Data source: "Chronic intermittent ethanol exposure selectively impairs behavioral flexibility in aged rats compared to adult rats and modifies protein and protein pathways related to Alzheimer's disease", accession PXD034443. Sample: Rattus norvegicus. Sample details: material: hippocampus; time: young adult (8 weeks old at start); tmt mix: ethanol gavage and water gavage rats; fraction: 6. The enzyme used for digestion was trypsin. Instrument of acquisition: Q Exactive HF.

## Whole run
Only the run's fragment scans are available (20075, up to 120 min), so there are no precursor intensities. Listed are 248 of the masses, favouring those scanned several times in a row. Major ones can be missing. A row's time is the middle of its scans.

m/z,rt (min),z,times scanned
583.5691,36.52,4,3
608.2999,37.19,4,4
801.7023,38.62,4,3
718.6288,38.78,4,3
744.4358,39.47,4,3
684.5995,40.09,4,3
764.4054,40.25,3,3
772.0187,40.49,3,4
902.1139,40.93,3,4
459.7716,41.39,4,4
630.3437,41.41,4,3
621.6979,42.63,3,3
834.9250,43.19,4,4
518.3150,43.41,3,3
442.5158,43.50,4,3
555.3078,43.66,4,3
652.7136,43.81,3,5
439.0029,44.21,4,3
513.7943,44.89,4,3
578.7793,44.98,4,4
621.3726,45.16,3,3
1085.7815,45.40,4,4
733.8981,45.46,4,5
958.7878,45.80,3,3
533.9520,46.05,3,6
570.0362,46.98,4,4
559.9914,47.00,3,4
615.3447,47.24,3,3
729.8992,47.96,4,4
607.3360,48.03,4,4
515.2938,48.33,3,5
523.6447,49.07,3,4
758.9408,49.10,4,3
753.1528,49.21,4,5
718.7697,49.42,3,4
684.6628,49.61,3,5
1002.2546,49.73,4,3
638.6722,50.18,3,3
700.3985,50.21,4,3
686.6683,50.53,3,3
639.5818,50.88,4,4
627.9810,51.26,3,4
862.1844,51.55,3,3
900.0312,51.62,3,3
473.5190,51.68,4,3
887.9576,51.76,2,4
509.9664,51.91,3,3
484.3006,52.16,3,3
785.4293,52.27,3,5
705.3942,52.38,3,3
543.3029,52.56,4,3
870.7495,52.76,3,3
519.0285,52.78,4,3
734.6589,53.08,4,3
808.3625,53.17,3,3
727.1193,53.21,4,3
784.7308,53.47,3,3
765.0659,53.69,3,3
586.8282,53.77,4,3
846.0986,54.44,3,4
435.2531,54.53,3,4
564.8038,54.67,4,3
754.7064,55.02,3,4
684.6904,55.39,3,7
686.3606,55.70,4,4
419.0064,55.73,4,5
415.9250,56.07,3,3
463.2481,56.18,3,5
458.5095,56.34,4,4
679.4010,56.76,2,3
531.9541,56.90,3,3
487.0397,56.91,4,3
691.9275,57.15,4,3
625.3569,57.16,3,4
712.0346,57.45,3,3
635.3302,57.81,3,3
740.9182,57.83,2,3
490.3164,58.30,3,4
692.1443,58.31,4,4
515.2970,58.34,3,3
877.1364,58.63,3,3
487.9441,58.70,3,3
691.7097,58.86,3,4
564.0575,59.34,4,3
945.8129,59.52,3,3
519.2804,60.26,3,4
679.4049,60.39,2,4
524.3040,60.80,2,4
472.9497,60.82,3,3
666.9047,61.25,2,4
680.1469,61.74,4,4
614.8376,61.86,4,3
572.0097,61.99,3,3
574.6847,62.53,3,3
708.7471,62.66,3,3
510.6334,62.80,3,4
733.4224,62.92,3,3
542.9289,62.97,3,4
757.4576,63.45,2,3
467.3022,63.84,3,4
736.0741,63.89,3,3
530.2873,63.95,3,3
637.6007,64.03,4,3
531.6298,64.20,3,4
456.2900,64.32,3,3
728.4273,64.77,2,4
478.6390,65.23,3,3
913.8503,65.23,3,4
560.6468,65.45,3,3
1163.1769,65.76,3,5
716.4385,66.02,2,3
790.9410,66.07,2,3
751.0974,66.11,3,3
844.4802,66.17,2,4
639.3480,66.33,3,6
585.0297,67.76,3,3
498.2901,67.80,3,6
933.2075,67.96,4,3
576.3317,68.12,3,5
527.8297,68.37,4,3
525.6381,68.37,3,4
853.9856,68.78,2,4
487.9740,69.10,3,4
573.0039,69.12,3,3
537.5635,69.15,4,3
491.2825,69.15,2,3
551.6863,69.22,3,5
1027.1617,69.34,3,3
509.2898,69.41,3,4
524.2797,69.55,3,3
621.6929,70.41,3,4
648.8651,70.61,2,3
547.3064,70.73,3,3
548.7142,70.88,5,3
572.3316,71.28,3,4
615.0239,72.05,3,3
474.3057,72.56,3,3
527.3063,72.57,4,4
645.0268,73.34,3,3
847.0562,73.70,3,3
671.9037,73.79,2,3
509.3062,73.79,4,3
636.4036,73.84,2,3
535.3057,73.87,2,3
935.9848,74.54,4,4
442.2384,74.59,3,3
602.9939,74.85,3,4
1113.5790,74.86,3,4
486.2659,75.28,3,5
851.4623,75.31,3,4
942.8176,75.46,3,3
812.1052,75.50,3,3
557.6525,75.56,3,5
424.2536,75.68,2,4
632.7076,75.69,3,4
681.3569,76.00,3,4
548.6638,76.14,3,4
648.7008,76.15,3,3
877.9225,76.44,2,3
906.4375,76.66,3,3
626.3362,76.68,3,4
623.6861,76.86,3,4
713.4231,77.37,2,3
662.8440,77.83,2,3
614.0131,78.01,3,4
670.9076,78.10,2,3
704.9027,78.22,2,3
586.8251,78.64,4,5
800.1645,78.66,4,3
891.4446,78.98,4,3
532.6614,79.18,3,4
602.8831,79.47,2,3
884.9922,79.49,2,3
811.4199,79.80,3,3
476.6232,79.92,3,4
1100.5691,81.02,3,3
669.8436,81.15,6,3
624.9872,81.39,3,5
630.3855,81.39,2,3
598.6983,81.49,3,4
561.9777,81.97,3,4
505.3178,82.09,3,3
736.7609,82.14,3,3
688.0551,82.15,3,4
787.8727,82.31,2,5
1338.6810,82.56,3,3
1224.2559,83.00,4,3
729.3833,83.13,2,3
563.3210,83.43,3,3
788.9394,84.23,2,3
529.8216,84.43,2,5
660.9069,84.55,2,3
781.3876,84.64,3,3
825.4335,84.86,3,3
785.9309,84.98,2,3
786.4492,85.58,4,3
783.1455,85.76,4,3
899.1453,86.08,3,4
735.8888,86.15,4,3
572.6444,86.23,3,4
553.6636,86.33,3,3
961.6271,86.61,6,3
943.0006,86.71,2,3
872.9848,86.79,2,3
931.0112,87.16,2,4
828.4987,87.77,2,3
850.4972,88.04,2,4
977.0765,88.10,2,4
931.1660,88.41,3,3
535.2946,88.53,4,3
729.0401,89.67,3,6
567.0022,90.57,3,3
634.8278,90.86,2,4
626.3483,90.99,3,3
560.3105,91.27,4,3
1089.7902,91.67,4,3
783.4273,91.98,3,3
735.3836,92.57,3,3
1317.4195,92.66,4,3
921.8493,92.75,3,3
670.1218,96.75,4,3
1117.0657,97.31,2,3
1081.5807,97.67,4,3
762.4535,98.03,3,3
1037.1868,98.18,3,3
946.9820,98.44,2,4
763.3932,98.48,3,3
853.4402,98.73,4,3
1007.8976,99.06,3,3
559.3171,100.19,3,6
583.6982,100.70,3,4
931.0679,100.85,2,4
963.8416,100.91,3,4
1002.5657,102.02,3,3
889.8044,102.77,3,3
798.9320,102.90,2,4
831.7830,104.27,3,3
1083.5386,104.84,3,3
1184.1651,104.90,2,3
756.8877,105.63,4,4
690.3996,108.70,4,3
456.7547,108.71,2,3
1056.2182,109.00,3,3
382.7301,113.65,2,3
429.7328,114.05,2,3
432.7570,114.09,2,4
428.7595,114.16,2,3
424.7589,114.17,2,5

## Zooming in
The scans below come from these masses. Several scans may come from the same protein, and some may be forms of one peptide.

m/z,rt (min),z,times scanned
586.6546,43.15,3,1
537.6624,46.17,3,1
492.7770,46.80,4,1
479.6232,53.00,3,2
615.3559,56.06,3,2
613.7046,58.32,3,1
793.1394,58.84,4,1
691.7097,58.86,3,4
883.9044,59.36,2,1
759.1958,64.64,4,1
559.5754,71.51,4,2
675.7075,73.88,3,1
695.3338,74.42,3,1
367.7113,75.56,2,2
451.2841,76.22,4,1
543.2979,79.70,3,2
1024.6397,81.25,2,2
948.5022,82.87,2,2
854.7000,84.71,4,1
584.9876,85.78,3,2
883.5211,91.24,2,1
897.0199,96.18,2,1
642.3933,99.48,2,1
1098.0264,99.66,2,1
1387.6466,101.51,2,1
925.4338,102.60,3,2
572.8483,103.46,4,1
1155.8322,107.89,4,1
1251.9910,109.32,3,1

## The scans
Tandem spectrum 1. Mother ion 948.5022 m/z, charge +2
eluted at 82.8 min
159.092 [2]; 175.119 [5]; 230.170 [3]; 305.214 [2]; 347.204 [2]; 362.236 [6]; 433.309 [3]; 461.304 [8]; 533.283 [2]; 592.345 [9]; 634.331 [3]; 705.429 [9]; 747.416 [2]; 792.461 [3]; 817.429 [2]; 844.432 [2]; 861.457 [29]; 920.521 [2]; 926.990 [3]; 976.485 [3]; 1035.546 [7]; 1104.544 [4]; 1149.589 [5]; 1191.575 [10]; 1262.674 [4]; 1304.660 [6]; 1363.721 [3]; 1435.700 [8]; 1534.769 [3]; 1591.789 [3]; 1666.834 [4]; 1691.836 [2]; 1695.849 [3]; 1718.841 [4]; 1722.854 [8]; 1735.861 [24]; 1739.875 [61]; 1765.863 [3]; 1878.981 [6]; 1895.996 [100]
Marked peaks:
* 1895.996 = precursor
* 861.457 = y(7)
* 1191.575 = y(10)
* 592.345 = b(3)
* 705.429 = b(4)
* 461.304 = b(2)
* 1435.700 = y(12)
* 1035.546 = b(7)
* 1304.660 = y(11)
* 362.236 = b(1)
* 175.119 = y(1)
* 1149.589 = b(8)
* 1262.674 = b(9)
* 1104.544 = y(9)
* 792.461 = b(5)
* 976.485 = y(8)
* 634.331 = y(5)
* 1363.721 = b(10)
* 433.309 = a(2)
* 1534.769 = y(13)
* 533.283 = y(4)
* 844.432 = y(7)-NH3
* 747.416 = y(6)
* 159.092 = W immonium
* 305.214 = intact tag
* 347.204 = y(3)
* 920.521 = b(6)
Potential peptides:
  (+304.21)-GVMLSQDNITWTAR (99%)

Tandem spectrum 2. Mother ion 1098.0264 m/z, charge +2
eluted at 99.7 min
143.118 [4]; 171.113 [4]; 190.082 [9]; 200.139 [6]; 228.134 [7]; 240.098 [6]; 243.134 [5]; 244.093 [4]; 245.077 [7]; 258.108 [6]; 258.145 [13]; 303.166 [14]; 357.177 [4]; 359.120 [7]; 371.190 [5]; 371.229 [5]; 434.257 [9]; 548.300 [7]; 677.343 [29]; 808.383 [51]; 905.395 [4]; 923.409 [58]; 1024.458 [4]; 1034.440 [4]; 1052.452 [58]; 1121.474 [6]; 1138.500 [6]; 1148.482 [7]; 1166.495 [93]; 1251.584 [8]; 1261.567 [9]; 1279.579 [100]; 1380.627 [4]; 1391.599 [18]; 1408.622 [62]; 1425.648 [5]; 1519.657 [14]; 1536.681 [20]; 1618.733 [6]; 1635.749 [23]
Marked peaks:
* 1279.579 = b(8)
* 1166.495 = b(7)
* 1408.622 = b(9)
* 923.409 = b(5)
* 1052.452 = b(6)
* 808.383 = b(4)
* 677.343 = b(3)
* 1635.749 = b(11)
* 1536.681 = b(10)
* 1391.599 = b(9)-NH3
* 1519.657 = b(10)-NH3
* 303.166 = y(3)
* 258.145 = int SGI
* 1261.567 = b(8)-H2O
* 434.257 = b(1)
* 190.082 = y(2)
* 1251.584 = a(8)
* 245.077 = int DE
* 548.300 = b(2)
* 1148.482 = b(7)-H2O
* 228.134 = int NL
* 359.120 = int DEN
* 1138.500 = a(7)
* 240.098 = int EQ-H2O
* 1618.733 = b(11)-NH3
* 258.108 = int EQ
* 200.139 = int NL-CO
* 371.190 = int LEQ
* 243.134 = int LE
* 371.229 = int SGII
* 357.177 = int ENL
* 1024.458 = a(6)
* 1034.440 = b(6)-H2O
* 1380.627 = a(9)
* 244.093 = int NE
* 905.395 = b(5)-H2O
* 143.118 = int GI-CO
* 171.113 = int GI
Potential peptides:
  (+304.21)-ENEMDENLEQVSGIIGN (99%)

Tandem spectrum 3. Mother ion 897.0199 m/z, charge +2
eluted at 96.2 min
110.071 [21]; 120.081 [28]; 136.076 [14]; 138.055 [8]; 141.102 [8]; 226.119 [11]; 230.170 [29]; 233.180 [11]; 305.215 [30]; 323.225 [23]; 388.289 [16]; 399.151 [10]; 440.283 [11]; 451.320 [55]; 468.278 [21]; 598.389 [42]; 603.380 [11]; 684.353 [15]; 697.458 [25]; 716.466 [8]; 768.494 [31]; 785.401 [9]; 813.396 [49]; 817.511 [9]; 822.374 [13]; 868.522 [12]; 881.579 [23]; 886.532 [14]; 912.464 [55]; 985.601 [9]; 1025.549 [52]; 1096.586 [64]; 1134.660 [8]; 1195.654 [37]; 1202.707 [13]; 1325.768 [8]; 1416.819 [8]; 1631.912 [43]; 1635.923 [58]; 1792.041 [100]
Marked peaks:
* 1096.586 = b(7)
* 451.320 = y(1)
* 912.464 = b(5)
* 1025.549 = b(6)
* 813.396 = b(4)
* 598.389 = y(2)
* 1195.654 = b(8)
* 768.494 = y(4)
* 305.215 = intact tag
* 120.081 = F immonium
* 697.458 = y(3)
* 881.579 = y(5)
* 468.278 = b(1)
* 684.353 = b(3)
* 136.076 = Y immonium
* 440.283 = a(1)
* 785.401 = a(4)
* 1325.768 = y(9)
Potential peptides:
  (+304.21)-YSEEVLAVFK(+304.21) (99%)

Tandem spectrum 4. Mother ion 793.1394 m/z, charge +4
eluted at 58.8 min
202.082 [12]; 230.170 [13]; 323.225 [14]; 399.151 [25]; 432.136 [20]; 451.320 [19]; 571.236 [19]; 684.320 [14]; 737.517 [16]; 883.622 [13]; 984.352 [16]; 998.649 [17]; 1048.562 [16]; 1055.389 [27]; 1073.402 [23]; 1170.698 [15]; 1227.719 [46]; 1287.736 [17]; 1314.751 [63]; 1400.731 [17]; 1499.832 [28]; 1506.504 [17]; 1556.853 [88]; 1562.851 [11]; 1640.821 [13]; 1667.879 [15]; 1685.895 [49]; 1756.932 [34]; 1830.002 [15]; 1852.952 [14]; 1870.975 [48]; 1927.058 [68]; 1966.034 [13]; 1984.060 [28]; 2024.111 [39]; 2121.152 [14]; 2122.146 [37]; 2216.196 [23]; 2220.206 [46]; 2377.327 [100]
Marked peaks: no assignments
Potential peptides: no peptide assigned

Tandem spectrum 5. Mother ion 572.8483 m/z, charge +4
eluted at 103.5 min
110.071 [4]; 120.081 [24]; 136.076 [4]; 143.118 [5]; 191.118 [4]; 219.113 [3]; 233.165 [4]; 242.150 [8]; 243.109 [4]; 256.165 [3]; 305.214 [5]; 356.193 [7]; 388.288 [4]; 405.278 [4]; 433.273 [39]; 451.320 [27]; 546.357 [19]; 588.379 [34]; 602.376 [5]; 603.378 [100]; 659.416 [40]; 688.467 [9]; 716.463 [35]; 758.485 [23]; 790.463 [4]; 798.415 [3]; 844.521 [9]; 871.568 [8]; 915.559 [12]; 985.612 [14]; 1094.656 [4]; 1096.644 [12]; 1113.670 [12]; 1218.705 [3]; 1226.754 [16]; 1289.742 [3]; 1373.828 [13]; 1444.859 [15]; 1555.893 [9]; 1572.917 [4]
Marked peaks:
* 603.378 = b(3)
* 659.416 = y(3)
* 433.273 = b(1)
* 716.463 = b(4)
* 588.379 = y(2)
* 451.320 = y(1)
* 120.081 = F immonium
* 758.485 = y(4)
* 546.357 = b(2)
* 1226.754 = y(8)
* 1444.859 = y(10)
* 985.612 = y(6)
* 1373.828 = y(9)
* 1113.670 = y(7)
* 915.559 = b(6)
* 1096.644 = y(7)-NH3
* 1555.893 = y(11)-NH3
* 688.467 = a(4)
* 844.521 = b(5)
* 242.150 = int LQ
* 871.568 = y(5)
* 356.193 = int LQN
* 305.214 = intact tag
* 243.109 = int QN
* 405.278 = a(1)
* 110.071 = H immonium
* 191.118 = int AF-CO
* 1572.917 = y(11)
* 219.113 = int AF
Potential peptides:
  (+304.21)-QLGLQAFLQNLVAHK(+304.21) (99%)

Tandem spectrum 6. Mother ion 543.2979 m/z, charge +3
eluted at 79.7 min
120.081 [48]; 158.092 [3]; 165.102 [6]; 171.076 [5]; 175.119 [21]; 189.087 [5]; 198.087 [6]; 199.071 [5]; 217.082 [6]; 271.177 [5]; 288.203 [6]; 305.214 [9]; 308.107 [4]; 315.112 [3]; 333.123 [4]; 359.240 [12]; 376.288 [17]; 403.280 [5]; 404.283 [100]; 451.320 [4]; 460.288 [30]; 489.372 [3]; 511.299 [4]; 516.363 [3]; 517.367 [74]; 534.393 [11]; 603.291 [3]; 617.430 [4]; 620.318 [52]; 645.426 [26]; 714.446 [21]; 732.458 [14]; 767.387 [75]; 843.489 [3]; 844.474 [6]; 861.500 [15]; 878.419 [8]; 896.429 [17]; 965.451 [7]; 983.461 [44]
Marked peaks:
* 404.283 = b(1)
* 767.387 = y(6)
* 517.367 = b(2)
* 620.318 = y(5)
* 120.081 = F immonium
* 983.461 = y(8)
* 460.288 = y(4)
* 645.426 = b(3)
* 714.446 = b(4)-H2O
* 175.119 = y(1)
* 896.429 = y(7)
* 376.288 = a(1)
* 861.500 = b(5)
* 732.458 = b(4)
* 359.240 = y(3)
* 305.214 = intact tag
* 878.419 = y(7)-H2O
* 965.451 = y(8)-H2O
* 217.082 = int SE
* 288.203 = y(2)
* 844.474 = b(5)-NH3
* 199.071 = int SE-H2O
* 271.177 = y(2)-NH3
* 189.087 = int SE-CO
* 333.123 = int C(+57.02)TA
* 308.107 = int FC(+57.02)
* 617.430 = a(3)
* 489.372 = a(2)
* 315.112 = int C(+57.02)TA-H2O
* 843.489 = b(5)-H2O
* 158.092 = y(1)-NH3
* 603.291 = y(5)-NH3
Potential peptides:
  (+304.21)-VLQSEFC(+57.02)TAIR (99%)

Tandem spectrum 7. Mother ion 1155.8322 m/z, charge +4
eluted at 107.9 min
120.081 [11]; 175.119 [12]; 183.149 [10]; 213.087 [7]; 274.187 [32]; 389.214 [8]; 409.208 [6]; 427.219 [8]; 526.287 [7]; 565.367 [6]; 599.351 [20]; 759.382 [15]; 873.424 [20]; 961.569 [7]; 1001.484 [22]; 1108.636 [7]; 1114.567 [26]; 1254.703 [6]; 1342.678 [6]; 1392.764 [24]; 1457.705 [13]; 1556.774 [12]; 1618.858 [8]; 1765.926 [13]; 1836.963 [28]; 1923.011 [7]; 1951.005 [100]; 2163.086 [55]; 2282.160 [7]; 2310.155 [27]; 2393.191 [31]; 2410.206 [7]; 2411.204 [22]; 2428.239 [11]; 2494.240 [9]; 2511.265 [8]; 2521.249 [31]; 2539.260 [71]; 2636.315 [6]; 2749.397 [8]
Marked peaks:
* 1951.005 = b(14)
* 2539.260 = b(19)
* 2163.086 = b(16)
* 274.187 = y(2)
* 2393.191 = b(18)-H2O
* 2521.249 = b(19)-H2O
* 1836.963 = b(13)
* 2310.155 = b(17)
* 1114.567 = y(9)
* 1392.764 = b(9)
* 1001.484 = y(8)
* 2411.204 = b(18)
* 599.351 = y(5)
* 873.424 = y(7)
* 759.382 = y(6)
* 1765.926 = b(12)
* 1457.705 = y(12)
* 175.119 = y(1)
* 1556.774 = y(13)
* 120.081 = F immonium
* 1618.858 = b(11)
* 2511.265 = a(19)
* 427.219 = int PISE
* 389.214 = y(3)
* 2749.397 = b(21)
* 2282.160 = a(17)
* 961.569 = b(6)
* 1923.011 = a(14)
* 1108.636 = b(7)
* 213.087 = int PD
* 526.287 = int PISEV
* 2636.315 = b(20)
* 1342.678 = y(11)
* 565.367 = b(2)
Potential peptides:
  (+304.21)-FLGPEIFFHPEFANPDFTQPISEVVDEVIQNC(+57.02)PIDVR (99%)

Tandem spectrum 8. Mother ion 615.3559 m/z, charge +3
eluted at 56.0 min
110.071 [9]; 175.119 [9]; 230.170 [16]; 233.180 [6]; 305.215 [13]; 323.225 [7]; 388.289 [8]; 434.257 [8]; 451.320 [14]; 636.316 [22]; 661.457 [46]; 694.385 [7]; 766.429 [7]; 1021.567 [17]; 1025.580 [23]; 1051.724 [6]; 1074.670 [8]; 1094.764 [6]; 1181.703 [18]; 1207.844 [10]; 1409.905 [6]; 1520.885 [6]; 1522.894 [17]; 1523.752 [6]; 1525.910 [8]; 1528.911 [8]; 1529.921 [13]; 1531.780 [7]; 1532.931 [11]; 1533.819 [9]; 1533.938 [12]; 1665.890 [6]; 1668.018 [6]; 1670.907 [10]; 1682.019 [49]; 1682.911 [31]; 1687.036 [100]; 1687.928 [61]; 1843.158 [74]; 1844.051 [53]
Marked peaks:
* 1844.051 = precursor
* 305.215 = intact tag
* 175.119 = y(1)
* 694.385 = b(3)
Potential peptides:
  (+304.21)-FNQVESDK(+304.21)LR (60%)

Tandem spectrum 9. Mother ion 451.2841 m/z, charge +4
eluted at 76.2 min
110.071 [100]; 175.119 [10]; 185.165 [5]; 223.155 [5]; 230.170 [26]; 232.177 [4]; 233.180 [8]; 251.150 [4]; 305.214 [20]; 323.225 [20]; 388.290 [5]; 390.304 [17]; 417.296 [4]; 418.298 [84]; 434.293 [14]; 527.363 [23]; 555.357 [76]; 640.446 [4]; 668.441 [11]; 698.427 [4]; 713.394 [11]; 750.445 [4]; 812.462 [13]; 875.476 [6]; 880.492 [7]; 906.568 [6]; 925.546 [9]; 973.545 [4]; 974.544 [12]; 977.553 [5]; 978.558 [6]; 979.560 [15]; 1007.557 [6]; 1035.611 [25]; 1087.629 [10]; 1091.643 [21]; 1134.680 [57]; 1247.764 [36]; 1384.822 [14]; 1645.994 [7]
Marked peaks: no assignments
Potential peptides: unknown

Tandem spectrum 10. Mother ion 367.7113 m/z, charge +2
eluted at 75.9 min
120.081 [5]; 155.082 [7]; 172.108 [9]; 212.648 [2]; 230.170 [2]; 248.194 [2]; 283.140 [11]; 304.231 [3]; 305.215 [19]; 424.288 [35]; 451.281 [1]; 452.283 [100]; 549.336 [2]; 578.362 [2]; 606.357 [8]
Marked peaks: no assignments
Potential peptides: no peptide assigned

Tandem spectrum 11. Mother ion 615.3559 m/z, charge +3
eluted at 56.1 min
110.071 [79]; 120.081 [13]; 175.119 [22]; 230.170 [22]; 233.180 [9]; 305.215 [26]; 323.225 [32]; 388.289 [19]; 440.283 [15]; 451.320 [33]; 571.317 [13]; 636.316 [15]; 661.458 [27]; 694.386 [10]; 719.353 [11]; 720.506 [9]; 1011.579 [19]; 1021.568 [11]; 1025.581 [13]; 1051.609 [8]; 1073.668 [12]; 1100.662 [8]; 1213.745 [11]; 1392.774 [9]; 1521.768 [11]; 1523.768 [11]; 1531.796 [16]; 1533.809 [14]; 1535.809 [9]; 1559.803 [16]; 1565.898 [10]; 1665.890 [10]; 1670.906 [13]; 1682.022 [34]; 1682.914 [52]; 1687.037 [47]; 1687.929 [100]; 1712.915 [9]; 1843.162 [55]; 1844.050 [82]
Marked peaks:
* 1844.050 = precursor
* 305.215 = intact tag
* 175.119 = y(1)
* 120.081 = F immonium
* 694.386 = b(3)
* 1392.774 = y(9)
* 720.506 = y(3)
* 1051.609 = y(6)
Potential peptides:
  (+304.21)-FNQVESDK(+304.21)LR (90%)

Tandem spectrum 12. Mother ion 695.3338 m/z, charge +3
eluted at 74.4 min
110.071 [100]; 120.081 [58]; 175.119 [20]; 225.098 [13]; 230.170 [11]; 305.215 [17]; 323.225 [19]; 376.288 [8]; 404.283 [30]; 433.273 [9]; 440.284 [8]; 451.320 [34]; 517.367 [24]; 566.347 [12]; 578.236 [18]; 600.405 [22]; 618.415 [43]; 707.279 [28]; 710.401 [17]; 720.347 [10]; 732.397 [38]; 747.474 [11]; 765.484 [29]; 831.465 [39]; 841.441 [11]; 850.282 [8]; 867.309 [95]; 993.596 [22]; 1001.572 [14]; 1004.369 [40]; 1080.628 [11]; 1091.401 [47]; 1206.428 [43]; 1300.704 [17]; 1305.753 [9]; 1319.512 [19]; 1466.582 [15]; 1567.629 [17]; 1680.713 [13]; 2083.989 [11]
Marked peaks:
* 110.071 = H immonium
* 867.309 = y(6)
* 120.081 = F immonium
* 1091.401 = y(8)
* 618.415 = b(3)
* 1206.428 = y(9)
* 1004.369 = y(7)
* 404.283 = b(1)
* 765.484 = b(4)
* 707.279 = y(5)
* 517.367 = b(2)
* 993.596 = b(6)
* 600.405 = b(3)-H2O
* 175.119 = y(1)
* 1319.512 = y(10)
* 578.236 = y(4)
* 305.215 = intact tag
* 1567.629 = y(12)
* 1466.582 = y(11)
* 1680.713 = y(13)
* 225.098 = int SH
* 1080.628 = b(7)
* 2083.989 = precursor
* 747.474 = b(4)-H2O
* 376.288 = a(1)
* 850.282 = y(6)-NH3
Potential peptides:
  (+304.21)-VLTFLDSHC(+57.02)EC(+57.02)NER (99%)

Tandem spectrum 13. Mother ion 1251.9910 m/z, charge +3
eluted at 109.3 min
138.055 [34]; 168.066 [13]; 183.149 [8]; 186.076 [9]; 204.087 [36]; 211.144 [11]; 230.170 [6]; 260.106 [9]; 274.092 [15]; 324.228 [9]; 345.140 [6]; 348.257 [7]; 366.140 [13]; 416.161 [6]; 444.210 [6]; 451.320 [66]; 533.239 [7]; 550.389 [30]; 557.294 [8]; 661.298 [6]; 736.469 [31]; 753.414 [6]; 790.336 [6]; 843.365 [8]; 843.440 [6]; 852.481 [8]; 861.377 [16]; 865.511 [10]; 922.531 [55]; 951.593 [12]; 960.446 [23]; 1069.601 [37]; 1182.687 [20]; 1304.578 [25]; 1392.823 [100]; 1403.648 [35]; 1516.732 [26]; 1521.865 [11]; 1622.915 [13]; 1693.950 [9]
Marked peaks: no assignments
Potential peptides: none found

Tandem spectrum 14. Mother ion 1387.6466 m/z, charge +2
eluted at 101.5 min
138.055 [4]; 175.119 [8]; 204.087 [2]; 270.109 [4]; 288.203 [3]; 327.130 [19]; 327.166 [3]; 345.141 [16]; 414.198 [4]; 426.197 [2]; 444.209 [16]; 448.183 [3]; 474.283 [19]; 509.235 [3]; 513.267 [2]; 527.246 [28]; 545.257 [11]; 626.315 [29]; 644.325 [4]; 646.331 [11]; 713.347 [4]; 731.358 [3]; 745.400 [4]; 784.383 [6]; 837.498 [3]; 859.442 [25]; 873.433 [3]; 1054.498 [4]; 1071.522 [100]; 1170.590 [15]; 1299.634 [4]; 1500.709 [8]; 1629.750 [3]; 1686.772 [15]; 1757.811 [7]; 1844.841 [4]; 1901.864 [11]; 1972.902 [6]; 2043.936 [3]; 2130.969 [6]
Marked peaks:
* 1071.522 = y(9)
* 626.315 = b(7)-H2O
* 527.246 = b(6)-H2O
* 859.442 = y(7)
* 327.130 = b(4)-H2O
* 474.283 = y(3)
* 345.141 = b(4)
* 444.209 = b(5)
* 1686.772 = y(15)
* 1170.590 = y(10)
* 1901.864 = y(18)
* 646.331 = y(5)
* 545.257 = b(6)
* 1500.709 = y(13)
* 175.119 = y(1)
* 1757.811 = y(16)
* 1972.902 = y(19)
* 784.383 = b(9)-H2O
* 2130.969 = y(21)
* 1844.841 = y(17)
* 270.109 = b(3)-H2O
* 1299.634 = y(11)
* 644.325 = b(7)
* 1054.498 = y(9)-NH3
* 713.347 = b(8)-H2O
* 745.400 = y(6)
* 731.358 = b(8)
* 2043.936 = y(20)
* 288.203 = y(2)
* 873.433 = b(10)
* 1629.750 = y(14)
* 426.197 = b(5)-H2O
Potential peptides:
  (+42.01)-ASSGVTVSAAGSAGENSEVPDNVGDWLR (99%)

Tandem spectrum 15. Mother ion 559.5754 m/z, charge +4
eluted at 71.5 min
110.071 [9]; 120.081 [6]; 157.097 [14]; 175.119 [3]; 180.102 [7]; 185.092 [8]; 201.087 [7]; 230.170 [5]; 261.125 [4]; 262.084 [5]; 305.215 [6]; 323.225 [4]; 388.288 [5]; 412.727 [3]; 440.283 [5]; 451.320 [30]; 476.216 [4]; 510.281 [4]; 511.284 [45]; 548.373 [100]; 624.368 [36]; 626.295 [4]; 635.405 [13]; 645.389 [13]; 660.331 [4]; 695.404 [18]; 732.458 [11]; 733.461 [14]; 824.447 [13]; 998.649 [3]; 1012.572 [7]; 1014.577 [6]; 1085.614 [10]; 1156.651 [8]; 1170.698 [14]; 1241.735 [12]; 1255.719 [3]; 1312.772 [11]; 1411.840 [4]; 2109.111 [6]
Marked peaks: no assignments
Potential peptides: unidentified

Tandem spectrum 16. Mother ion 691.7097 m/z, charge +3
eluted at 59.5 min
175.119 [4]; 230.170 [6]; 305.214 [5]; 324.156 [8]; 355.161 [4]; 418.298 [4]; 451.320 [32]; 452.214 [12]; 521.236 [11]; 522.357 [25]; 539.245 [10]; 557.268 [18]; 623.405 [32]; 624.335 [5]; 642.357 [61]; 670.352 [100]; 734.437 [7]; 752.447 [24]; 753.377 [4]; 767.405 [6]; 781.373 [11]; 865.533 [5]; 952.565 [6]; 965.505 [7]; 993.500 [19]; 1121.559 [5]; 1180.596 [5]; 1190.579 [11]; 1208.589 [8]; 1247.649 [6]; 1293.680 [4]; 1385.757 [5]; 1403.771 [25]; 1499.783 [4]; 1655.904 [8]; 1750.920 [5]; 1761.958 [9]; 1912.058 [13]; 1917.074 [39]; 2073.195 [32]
Marked peaks:
* 670.352 = b(6)
* 642.357 = a(6)
* 623.405 = y(3)
* 451.320 = y(1)
* 1403.771 = y(10)
* 522.357 = y(2)
* 752.447 = y(4)
* 993.500 = b(9)
* 557.268 = b(5)
* 452.214 = int PPEQ
* 1190.579 = b(11)-H2O
* 539.245 = int PPEQS
* 1208.589 = b(11)
* 1655.904 = y(13)-NH3
* 324.156 = int PPE
* 734.437 = y(4)-H2O
* 965.505 = a(9)
* 767.405 = b(7)
* 952.565 = y(6)
* 1121.559 = b(10)
* 1385.757 = y(10)-H2O
* 1180.596 = a(11)
* 865.533 = y(5)
* 305.214 = intact tag
* 355.161 = int PEQ
Potential peptides:
  DREVGIPPEQSLETAK(+304.21) (99%)

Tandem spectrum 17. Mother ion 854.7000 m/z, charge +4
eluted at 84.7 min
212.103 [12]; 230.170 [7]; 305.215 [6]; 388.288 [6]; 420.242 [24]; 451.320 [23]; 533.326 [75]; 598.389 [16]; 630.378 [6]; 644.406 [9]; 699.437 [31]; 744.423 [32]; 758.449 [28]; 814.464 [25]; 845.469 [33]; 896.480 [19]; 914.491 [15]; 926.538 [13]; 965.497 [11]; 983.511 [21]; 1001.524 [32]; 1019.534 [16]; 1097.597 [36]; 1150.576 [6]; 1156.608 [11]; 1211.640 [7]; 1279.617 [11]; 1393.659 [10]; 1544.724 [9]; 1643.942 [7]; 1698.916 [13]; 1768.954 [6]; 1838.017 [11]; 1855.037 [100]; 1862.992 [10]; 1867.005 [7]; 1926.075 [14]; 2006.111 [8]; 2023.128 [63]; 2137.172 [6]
Marked peaks:
* 1855.037 = y(10)
* 533.326 = b(2)
* 2023.128 = y(12)
* 1097.597 = y(6)
* 845.469 = b(5)
* 1001.524 = b(7)-H2O
* 744.423 = b(4)
* 699.437 = y(3)
* 758.449 = int PNK(+304.21)N
* 814.464 = y(4)
* 420.242 = b(1)
* 451.320 = y(1)
* 983.511 = y(5)-NH3
* 598.389 = y(2)
* 1019.534 = b(7)
* 914.491 = b(6)-H2O
* 1926.075 = y(11)
* 926.538 = int PAPNK(+304.21)N
* 212.103 = int PN
* 1838.017 = y(10)-NH3
* 1279.617 = b(9)
* 1393.659 = b(10)
* 644.406 = int PNK(+304.21)
* 1544.724 = b(12)-NH3
* 2006.111 = y(12)-NH3
* 1643.942 = y(8)
* 1211.640 = y(7)
* 2137.172 = y(13)
* 630.378 = b(3)
* 1150.576 = b(8)
* 305.215 = intact tag
Potential peptides:
  (+304.21)-DIPNTSSMENPAPNK(+304.21)NPWDTFK(+304.21) (99%)

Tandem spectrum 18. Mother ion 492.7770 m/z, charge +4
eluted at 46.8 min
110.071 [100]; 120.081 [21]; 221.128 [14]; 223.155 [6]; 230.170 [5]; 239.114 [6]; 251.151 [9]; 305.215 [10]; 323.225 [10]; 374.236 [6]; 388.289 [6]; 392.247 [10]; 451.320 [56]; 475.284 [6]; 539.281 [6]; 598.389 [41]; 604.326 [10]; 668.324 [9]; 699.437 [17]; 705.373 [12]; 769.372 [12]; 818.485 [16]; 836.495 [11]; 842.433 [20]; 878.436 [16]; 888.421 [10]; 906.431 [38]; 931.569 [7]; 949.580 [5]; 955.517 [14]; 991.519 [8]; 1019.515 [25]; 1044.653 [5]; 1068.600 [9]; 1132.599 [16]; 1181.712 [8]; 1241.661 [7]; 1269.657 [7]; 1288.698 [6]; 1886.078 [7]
Marked peaks:
* 110.071 = H immonium
* 451.320 = y(1)
* 598.389 = y(2)
* 906.431 = b(5)
* 1019.515 = b(6)
* 120.081 = F immonium
* 842.433 = b(5)-CH4SO
* 699.437 = y(3)
* 818.485 = y(4)-H2O
* 1132.599 = b(7)
* 878.436 = a(5)
* 955.517 = b(6)-CH4SO
* 705.373 = b(4)-CH4SO
* 769.372 = b(4)
* 836.495 = y(4)
* 305.215 = intact tag
* 392.247 = b(1)
* 604.326 = b(3)-CH4SO
* 888.421 = b(5)-H2O
* 251.151 = int HI
* 1068.600 = b(7)-CH4SO
* 668.324 = b(3)
* 1181.712 = y(7)-H2O
* 991.519 = a(6)
* 1269.657 = b(8)
* 1241.661 = a(8)
* 931.569 = y(5)-H2O
* 223.155 = int HI-CO
* 539.281 = b(2)
* 239.114 = int TH
* 475.284 = b(2)-CH4SO
* 1044.653 = y(6)-H2O
* 949.580 = y(5)
Potential peptides:
  (+304.21)-SM(+15.99)ETHIIHTFK(+304.21) (99%)

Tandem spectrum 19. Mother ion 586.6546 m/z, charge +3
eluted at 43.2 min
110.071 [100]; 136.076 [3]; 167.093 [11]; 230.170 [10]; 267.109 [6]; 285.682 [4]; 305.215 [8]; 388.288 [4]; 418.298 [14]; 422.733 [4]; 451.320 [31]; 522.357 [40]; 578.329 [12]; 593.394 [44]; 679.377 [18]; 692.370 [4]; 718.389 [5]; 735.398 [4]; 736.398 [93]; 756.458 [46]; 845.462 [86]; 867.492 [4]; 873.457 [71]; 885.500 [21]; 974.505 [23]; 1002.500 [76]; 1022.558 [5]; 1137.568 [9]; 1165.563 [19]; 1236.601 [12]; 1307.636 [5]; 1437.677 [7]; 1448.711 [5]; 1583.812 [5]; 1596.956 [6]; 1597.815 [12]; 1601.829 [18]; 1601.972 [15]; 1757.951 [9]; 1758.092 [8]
Marked peaks:
* 110.071 = H immonium
* 736.398 = b(4)
* 845.462 = a(5)
* 1002.500 = b(6)
* 873.457 = b(5)
* 756.458 = y(4)
* 593.394 = y(3)
* 522.357 = y(2)
* 451.320 = y(1)
* 974.505 = a(6)
* 885.500 = y(5)
* 1165.563 = b(7)
* 679.377 = b(3)
* 418.298 = b(1)
* 578.329 = b(2)
* 1236.601 = b(8)
* 1757.951 = precursor
* 1137.568 = a(7)
* 305.215 = intact tag
* 267.109 = int HE
* 718.389 = b(4)-H2O
* 1022.558 = y(6)
* 1307.636 = b(9)
* 867.492 = y(5)-H2O
* 136.076 = Y immonium
Potential peptides:
  (+304.21)-LC(+57.02)TGHEYAAK(+304.21) (99%)

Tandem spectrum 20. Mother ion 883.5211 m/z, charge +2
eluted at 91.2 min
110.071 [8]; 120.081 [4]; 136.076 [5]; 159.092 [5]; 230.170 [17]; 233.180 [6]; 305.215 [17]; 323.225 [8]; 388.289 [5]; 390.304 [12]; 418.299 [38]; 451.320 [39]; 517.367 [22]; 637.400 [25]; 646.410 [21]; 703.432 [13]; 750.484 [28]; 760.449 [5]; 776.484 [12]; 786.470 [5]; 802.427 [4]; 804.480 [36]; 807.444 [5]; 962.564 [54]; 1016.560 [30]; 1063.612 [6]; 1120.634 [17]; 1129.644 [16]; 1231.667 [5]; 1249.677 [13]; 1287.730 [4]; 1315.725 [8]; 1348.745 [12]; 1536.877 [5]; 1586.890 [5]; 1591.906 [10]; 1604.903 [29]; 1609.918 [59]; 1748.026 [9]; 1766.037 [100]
Marked peaks:
* 1766.037 = precursor
* 962.564 = y(5)
* 451.320 = y(1)
* 418.299 = b(1)
* 804.480 = b(5)
* 1016.560 = b(7)
* 750.484 = y(3)
* 637.400 = y(2)
* 517.367 = b(2)
* 646.410 = b(3)
* 305.215 = intact tag
* 1120.634 = y(7)
* 1129.644 = b(8)
* 703.432 = b(4)
* 1249.677 = y(8)
* 390.304 = a(1)
* 776.484 = a(5)
* 1348.745 = y(9)
* 1315.725 = b(9)
* 1063.612 = y(6)
* 786.470 = b(5)-H2O
* 1231.667 = y(8)-H2O
* 159.092 = W immonium
* 1287.730 = a(9)
Potential peptides:
  (+304.21)-LVEGTPDLWK(+304.21) (99%)

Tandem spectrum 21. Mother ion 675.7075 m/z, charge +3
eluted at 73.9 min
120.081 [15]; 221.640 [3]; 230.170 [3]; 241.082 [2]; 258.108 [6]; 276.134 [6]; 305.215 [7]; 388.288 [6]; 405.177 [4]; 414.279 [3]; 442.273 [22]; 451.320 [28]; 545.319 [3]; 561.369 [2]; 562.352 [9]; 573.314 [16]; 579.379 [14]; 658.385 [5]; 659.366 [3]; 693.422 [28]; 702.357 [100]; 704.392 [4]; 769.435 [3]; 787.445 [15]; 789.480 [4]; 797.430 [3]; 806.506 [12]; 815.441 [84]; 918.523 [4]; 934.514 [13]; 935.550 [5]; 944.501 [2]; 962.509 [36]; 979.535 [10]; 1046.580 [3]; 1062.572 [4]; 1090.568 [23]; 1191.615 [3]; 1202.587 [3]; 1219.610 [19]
Marked peaks:
* 702.357 = b(3)
* 815.441 = b(4)
* 962.509 = b(5)
* 693.422 = y(3)
* 451.320 = y(1)
* 1090.568 = b(6)
* 442.273 = b(1)
* 1219.610 = b(7)
* 573.314 = b(2)
* 787.445 = a(4)
* 120.081 = F immonium
* 579.379 = y(2)
* 934.514 = a(5)
* 806.506 = y(4)
* 562.352 = y(2)-NH3
* 305.215 = intact tag
* 258.108 = int QE
* 276.134 = int FQ
* 935.550 = y(5)
* 1062.572 = a(6)
* 789.480 = y(4)-NH3
* 918.523 = y(5)-NH3
* 405.177 = int FQE
* 414.279 = a(1)
* 221.640 = b(1)^2
* 1202.587 = b(7)-NH3
* 1191.615 = a(7)
* 797.430 = b(4)-H2O
* 545.319 = a(2)
* 1046.580 = y(6)-NH3
* 561.369 = y(2)-H2O
* 944.501 = b(5)-H2O
Potential peptides:
  (+304.21)-HMELFQELNQK(+304.21) (99%)

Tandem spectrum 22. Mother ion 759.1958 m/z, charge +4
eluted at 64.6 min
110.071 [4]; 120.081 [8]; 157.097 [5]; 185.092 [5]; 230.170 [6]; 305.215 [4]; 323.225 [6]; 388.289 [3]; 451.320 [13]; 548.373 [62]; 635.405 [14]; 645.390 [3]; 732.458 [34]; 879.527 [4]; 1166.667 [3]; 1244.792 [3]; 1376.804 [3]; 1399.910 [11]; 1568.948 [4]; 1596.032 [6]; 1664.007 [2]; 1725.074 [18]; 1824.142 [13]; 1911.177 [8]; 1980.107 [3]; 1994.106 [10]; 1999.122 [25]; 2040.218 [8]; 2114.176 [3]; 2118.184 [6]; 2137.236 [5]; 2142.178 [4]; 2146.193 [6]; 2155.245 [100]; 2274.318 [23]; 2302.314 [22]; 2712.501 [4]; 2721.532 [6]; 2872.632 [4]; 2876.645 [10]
Marked peaks:
* 2155.245 = b(11)
* 548.373 = y(2)
* 732.458 = y(4)
* 2274.318 = a(12)
* 2302.314 = b(12)
* 1725.074 = b(7)
* 635.405 = y(3)
* 1824.142 = b(8)
* 451.320 = y(1)
* 1399.910 = b(4)
* 120.081 = F immonium
* 2040.218 = b(10)
* 1911.177 = b(9)
* 1596.032 = b(6)
* 157.097 = int PS-CO
* 185.092 = int PS
* 2137.236 = b(11)-H2O
* 879.527 = y(5)
* 305.215 = intact tag
Potential peptides:
  (+304.21)-K(+304.21)ETK(+304.21)PVEVSEDFPSPK(+304.21) (99%)

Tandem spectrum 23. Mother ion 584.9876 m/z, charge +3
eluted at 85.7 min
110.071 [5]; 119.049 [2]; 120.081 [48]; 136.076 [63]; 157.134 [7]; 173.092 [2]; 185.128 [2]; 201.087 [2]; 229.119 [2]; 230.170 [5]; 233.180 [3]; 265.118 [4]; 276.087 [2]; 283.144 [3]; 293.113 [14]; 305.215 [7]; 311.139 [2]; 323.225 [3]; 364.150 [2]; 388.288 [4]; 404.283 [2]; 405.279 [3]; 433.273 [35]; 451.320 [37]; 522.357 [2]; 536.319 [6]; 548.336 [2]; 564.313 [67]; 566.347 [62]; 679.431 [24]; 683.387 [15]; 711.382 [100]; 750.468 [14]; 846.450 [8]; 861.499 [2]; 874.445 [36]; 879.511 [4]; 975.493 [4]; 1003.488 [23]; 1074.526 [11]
Marked peaks:
* 711.382 = b(3)
* 564.313 = b(2)
* 136.076 = Y immonium
* 566.347 = y(2)
* 120.081 = F immonium
* 451.320 = y(1)
* 874.445 = b(4)
* 433.273 = b(1)
* 679.431 = y(3)
* 1003.488 = b(5)
* 683.387 = a(3)
* 750.468 = y(4)
* 293.113 = int YE
* 1074.526 = b(6)
* 846.450 = a(4)
* 305.215 = intact tag
* 157.134 = int AL-CO
* 536.319 = a(2)
* 879.511 = y(5)
* 265.118 = int YE-CO
* 975.493 = a(5)
* 405.279 = a(1)
* 283.144 = int FY-CO
* 548.336 = y(2)-H2O
* 185.128 = int AL
* 173.092 = int EA-CO
* 311.139 = int FY
* 229.119 = int LD
* 861.499 = y(5)-H2O
* 364.150 = int YEA
* 201.087 = int EA
Potential peptides:
  (+304.21)-QMFYEALDK(+304.21) (99%)

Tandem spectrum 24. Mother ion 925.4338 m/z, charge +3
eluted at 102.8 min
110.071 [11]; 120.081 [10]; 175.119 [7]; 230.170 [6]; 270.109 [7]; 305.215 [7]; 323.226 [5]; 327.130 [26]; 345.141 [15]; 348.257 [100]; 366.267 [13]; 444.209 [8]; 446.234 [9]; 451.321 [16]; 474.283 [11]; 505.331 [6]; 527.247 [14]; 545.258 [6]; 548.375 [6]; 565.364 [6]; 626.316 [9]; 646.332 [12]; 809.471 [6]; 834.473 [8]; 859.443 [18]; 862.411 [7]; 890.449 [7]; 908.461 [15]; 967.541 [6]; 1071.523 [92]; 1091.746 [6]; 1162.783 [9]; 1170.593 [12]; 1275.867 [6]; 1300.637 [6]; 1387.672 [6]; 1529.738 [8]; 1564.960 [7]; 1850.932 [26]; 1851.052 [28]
Same neutral mass as scan 14, at another charge. Shared peaks include that scan's b(5), b(6), y(1), y(3), y(5), y(7), y(9) and y(10).
Marked peaks:
* 1071.523 = y(9)
* 327.130 = b(4)-H2O
* 859.443 = y(7)
* 345.141 = b(4)
* 527.247 = b(6)-H2O
* 1170.593 = y(10)
* 646.332 = y(5)
* 474.283 = y(3)
* 626.316 = b(7)-H2O
* 444.209 = b(5)
* 175.119 = y(1)
* 270.109 = b(3)-H2O
* 545.258 = b(6)
Potential peptides:
  (+42.01)-ASSGVTVSAAGSAGENSEVPDNVGDWLR (90%)

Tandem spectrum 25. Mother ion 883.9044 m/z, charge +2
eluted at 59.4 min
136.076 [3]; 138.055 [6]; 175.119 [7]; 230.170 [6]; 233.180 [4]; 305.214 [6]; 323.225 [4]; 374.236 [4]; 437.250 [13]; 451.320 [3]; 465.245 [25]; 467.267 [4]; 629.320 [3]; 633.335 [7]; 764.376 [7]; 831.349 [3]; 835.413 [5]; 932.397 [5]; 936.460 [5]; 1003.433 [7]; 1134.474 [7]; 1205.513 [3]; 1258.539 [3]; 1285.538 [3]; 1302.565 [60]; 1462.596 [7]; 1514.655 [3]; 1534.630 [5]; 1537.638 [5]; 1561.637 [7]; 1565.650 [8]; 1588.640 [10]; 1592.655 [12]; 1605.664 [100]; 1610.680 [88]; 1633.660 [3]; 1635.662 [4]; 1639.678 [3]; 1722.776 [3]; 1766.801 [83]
Marked peaks:
* 1766.801 = precursor
* 1302.565 = y(11)
* 465.245 = b(1)
* 437.250 = a(1)
* 1003.433 = y(8)
* 764.376 = b(4)
* 175.119 = y(1)
* 1134.474 = y(9)
* 633.335 = b(3)
* 305.214 = intact tag
* 835.413 = b(5)
* 936.460 = b(6)
* 932.397 = y(7)
* 1205.513 = y(10)
* 1285.538 = y(11)-NH3
* 831.349 = y(6)
* 136.076 = Y immonium
Potential peptides:
  (+304.21)-C(+57.02)PAMATYC(+57.02)MTTR (99%)

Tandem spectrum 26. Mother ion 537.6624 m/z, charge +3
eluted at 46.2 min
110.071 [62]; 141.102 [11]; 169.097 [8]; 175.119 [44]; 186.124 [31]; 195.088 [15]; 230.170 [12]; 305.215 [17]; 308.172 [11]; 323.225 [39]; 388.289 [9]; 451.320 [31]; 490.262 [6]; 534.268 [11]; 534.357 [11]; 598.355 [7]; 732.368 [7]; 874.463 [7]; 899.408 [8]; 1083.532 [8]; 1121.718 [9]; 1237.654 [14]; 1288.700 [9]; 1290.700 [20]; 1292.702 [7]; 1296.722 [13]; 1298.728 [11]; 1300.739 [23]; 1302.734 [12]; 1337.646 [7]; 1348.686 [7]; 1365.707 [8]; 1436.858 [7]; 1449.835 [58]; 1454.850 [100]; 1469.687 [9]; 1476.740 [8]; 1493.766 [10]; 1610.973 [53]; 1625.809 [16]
Marked peaks:
* 1610.973 = precursor
* 175.119 = y(1)
* 305.215 = intact tag
* 1121.718 = b(5)
* 1436.858 = b(8)
* 874.463 = y(8)
* 490.262 = y(4)
Potential peptides:
  (+304.21)-K(+304.21)AALETVDR (90%)

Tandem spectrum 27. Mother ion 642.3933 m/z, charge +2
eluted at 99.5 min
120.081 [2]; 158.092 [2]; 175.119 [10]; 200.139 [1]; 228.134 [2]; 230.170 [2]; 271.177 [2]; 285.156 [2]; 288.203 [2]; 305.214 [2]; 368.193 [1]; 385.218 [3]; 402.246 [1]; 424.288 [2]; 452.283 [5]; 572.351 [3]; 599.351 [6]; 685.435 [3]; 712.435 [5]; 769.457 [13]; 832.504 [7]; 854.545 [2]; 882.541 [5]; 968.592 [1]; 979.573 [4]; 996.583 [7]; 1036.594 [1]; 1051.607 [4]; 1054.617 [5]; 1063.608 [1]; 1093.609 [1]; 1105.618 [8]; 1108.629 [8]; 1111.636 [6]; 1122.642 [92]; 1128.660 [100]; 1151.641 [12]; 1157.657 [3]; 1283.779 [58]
Marked peaks:
* 1283.779 = precursor
* 769.457 = b(4)
* 175.119 = y(1)
* 832.504 = y(7)
* 996.583 = b(6)
* 599.351 = b(2)
* 452.283 = b(1)
* 882.541 = b(5)
* 712.435 = b(3)
* 572.351 = y(5)
* 385.218 = y(3)-NH3
* 685.435 = y(6)
* 271.177 = y(2)-NH3
* 424.288 = a(1)
* 158.092 = y(1)-NH3
* 305.214 = intact tag
* 288.203 = y(2)
* 120.081 = F immonium
* 854.545 = a(5)
* 285.156 = int GLN
* 968.592 = a(6)
* 402.246 = y(3)
Potential peptides:
  (+304.21)-FFLGLNIR (99%)

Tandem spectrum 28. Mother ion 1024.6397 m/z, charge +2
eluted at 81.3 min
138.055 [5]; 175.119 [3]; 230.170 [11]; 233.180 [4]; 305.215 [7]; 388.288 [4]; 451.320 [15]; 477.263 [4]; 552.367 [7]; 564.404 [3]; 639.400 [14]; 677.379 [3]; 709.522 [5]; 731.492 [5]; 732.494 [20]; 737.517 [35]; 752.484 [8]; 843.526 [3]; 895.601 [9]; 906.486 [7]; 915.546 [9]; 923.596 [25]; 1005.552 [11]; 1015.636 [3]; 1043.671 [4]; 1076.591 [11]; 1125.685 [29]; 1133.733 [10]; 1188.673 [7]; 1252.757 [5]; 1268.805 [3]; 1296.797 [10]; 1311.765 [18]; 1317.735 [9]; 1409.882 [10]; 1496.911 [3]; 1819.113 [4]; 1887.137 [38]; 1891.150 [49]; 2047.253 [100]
Marked peaks:
* 737.517 = b(1)
* 1125.685 = y(7)
* 923.596 = b(2)
* 1311.765 = y(8)
* 451.320 = y(1)
* 639.400 = y(3)
* 1296.797 = b(5)
* 1409.882 = b(6)
* 1133.733 = b(4)
* 895.601 = a(2)
* 915.546 = y(5)
* 752.484 = y(4)
* 552.367 = y(2)
* 305.215 = intact tag
* 709.522 = a(1)
* 1496.911 = b(7)
* 1268.805 = a(5)
* 1015.636 = precursor-H2O^2
Potential peptides:
  (+304.21)-K(+304.21)WPLYLSTK(+304.21) (99%)

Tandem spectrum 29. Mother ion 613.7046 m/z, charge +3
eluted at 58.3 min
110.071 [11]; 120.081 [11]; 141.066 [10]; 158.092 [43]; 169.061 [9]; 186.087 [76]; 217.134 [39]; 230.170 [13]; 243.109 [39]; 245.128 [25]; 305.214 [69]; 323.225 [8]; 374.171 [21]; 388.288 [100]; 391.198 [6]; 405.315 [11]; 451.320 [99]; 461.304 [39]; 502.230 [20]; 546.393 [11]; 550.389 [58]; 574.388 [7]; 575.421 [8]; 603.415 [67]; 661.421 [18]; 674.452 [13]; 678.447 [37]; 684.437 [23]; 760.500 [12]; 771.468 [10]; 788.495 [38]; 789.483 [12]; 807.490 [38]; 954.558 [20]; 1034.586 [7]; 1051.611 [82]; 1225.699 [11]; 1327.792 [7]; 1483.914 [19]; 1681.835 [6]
Marked peaks:
* 451.320 = y(1)
* 1051.611 = y(6)
* 186.087 = b(2)
* 305.214 = intact tag
* 603.415 = int GLK(+304.21)
* 550.389 = y(2)
* 158.092 = a(2)
* 243.109 = b(3)
* 217.134 = int PF-CO
* 807.490 = y(4)
* 788.495 = b(5)
* 678.447 = y(3)
* 245.128 = int PF
* 374.171 = int PFE
* 954.558 = y(5)
* 502.230 = int PFEQ
* 1483.914 = y(7)
* 661.421 = y(3)-NH3
* 674.452 = int AGLK(+304.21)
* 789.483 = y(4)-H2O
* 760.500 = a(5)
* 546.393 = int LK(+304.21)
* 120.081 = F immonium
* 771.468 = b(5)-NH3
* 169.061 = b(2)-NH3
* 1034.586 = y(6)-NH3
Potential peptides:
  NAGLK(+304.21)PFEQVK(+304.21) (99%)

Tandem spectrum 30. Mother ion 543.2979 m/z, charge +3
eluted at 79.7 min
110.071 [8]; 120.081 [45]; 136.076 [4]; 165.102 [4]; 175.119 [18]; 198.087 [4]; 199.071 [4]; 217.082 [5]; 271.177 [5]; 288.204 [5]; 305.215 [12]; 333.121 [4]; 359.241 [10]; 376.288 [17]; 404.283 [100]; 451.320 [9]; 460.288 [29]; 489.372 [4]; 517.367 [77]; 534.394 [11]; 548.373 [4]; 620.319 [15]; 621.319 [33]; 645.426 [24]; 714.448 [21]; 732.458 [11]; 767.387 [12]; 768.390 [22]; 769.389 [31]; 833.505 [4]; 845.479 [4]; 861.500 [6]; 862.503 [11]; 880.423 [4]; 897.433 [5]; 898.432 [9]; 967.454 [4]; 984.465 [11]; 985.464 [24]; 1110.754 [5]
Same precursor as scan 6 and at about the same time. Recurring here: scan 6's b(4), b(5), y(1), y(2), y(3), y(4), y(5) and y(6).
Marked peaks:
* 404.283 = b(1)
* 517.367 = b(2)
* 120.081 = F immonium
* 460.288 = y(4)
* 645.426 = b(3)
* 714.448 = b(4)-H2O
* 175.119 = y(1)
* 376.288 = a(1)
* 620.319 = y(5)
* 767.387 = y(6)
* 305.215 = intact tag
* 732.458 = b(4)
* 359.241 = y(3)
* 861.500 = b(5)
* 217.082 = int SE
* 288.204 = y(2)
* 271.177 = y(2)-NH3
* 199.071 = int SE-H2O
* 489.372 = a(2)
* 833.505 = a(5)
* 333.121 = int C(+57.02)TA
Potential peptides:
  (+304.21)-VLQSEFC(+57.02)TAIR (99%)

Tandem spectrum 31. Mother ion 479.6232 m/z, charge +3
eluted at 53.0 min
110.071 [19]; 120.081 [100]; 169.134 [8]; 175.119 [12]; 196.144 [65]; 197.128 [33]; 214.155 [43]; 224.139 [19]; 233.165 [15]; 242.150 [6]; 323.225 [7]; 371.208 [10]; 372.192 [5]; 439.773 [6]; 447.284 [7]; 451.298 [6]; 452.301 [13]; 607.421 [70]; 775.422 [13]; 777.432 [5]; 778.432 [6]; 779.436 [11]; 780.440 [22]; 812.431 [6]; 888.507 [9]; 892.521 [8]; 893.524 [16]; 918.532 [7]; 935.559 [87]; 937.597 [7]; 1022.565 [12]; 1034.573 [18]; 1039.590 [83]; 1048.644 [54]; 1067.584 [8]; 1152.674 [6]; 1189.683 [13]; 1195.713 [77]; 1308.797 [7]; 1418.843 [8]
Marked peaks:
* 120.081 = F immonium
* 935.559 = y(6)
* 1195.713 = y(8)
* 607.421 = y(2)
* 1048.644 = y(7)
* 214.155 = a(2)
* 224.139 = b(2)-H2O
* 175.119 = y(1)
* 371.208 = b(3)-H2O
* 1308.797 = y(9)
* 918.532 = y(6)-NH3
* 242.150 = b(2)
* 439.773 = y(5)^2
* 812.431 = b(8)-H2O
* 372.192 = b(3)-NH3
Potential peptides:
  QIFLGGVDK(+304.21)R (99%)

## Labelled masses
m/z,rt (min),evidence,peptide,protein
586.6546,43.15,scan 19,(+304.21)-LC(+57.02)TGHEYAAK(+304.21),Camk2b
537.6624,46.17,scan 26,(+304.21)-K(+304.21)AALETVDR,Mtor
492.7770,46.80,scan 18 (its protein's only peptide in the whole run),(+304.21)-SM(+15.99)ETHIIHTFK(+304.21),Rfk (rests on one peptide)
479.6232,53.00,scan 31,QIFLGGVDK(+304.21)R,Slc25a5
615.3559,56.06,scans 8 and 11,(+304.21)-FNQVESDK(+304.21)LR,Galnt2
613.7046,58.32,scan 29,NAGLK(+304.21)PFEQVK(+304.21),Acsl1
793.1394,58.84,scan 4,not assigned,-
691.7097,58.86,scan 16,DREVGIPPEQSLETAK(+304.21),Actr3
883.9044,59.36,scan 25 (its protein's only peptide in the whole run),(+304.21)-C(+57.02)PAMATYC(+57.02)MTTR,Lynx1 (rests on one peptide)
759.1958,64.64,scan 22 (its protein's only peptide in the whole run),(+304.21)-K(+304.21)ETK(+304.21)PVEVSEDFPSPK(+304.21),Dpy19l3 (rests on one peptide)
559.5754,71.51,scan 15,not assigned,-
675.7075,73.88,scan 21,(+304.21)-HMELFQELNQK(+304.21),Adgrb3
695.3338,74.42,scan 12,(+304.21)-VLTFLDSHC(+57.02)EC(+57.02)NER,Galnt2
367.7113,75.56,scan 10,not assigned,-
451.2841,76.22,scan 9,not assigned,-
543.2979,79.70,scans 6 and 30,(+304.21)-VLQSEFC(+57.02)TAIR,Lin7a
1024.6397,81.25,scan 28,(+304.21)-K(+304.21)WPLYLSTK(+304.21),Idh2
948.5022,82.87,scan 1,(+304.21)-GVMLSQDNITWTAR,Acsbg1
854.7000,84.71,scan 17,(+304.21)-DIPNTSSMENPAPNK(+304.21)NPWDTFK(+304.21),Adgrb3
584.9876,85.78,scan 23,(+304.21)-QMFYEALDK(+304.21),Acsbg1
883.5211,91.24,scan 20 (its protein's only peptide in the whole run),(+304.21)-LVEGTPDLWK(+304.21),Crppa (rests on one peptide)
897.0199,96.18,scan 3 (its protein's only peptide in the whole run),(+304.21)-YSEEVLAVFK(+304.21),"RCG41283, isoform CRA_a (A6KND7) (rests on one peptide)"
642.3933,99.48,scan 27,(+304.21)-FFLGLNIR,Acsbg1
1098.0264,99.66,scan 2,(+304.21)-ENEMDENLEQVSGIIGN,Snap25
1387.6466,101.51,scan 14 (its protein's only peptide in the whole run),(+42.01)-ASSGVTVSAAGSAGENSEVPDNVGDWLR,Tomm6 (rests on one peptide)
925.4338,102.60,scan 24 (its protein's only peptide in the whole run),(+42.01)-ASSGVTVSAAGSAGENSEVPDNVGDWLR,Tomm6 (rests on one peptide)
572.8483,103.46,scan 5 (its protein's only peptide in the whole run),(+304.21)-QLGLQAFLQNLVAHK(+304.21),Snx16 (rests on one peptide)
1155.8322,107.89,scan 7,(+304.21)-FLGPEIFFHPEFANPDFTQPISEVVDEVIQNC(+57.02)PIDVR,Actr3
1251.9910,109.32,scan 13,not assigned,-

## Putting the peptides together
- Scans 1, 23 and 27: 3 peptides of Long-chain-fatty-acid--CoA ligase ACSBG1 (Acsbg1, Q924N5). These scans cover residues 104-112, 288-301 and 459-466 of its 721 residues.
- Scans 7 and 16: 2 peptides of Actin-related protein 3 (Actr3, Q4V7C7). These scans cover residues 210-225 and 276-312 of its 418 residues.
- Scans 11 and 12: 2 peptides of Polypeptide N-acetylgalactosaminyltransferase (Galnt2, D3ZFD2). These scans cover residues 181-190 and 296-309 of its 648 residues. Scan 8 may belong here too.
- Scans 17 and 21: 2 peptides of Adhesion G protein-coupled receptor B3 (Adgrb3, D4A831). These scans cover residues 1434-1444 and 1453-1474 of its 1522 residues.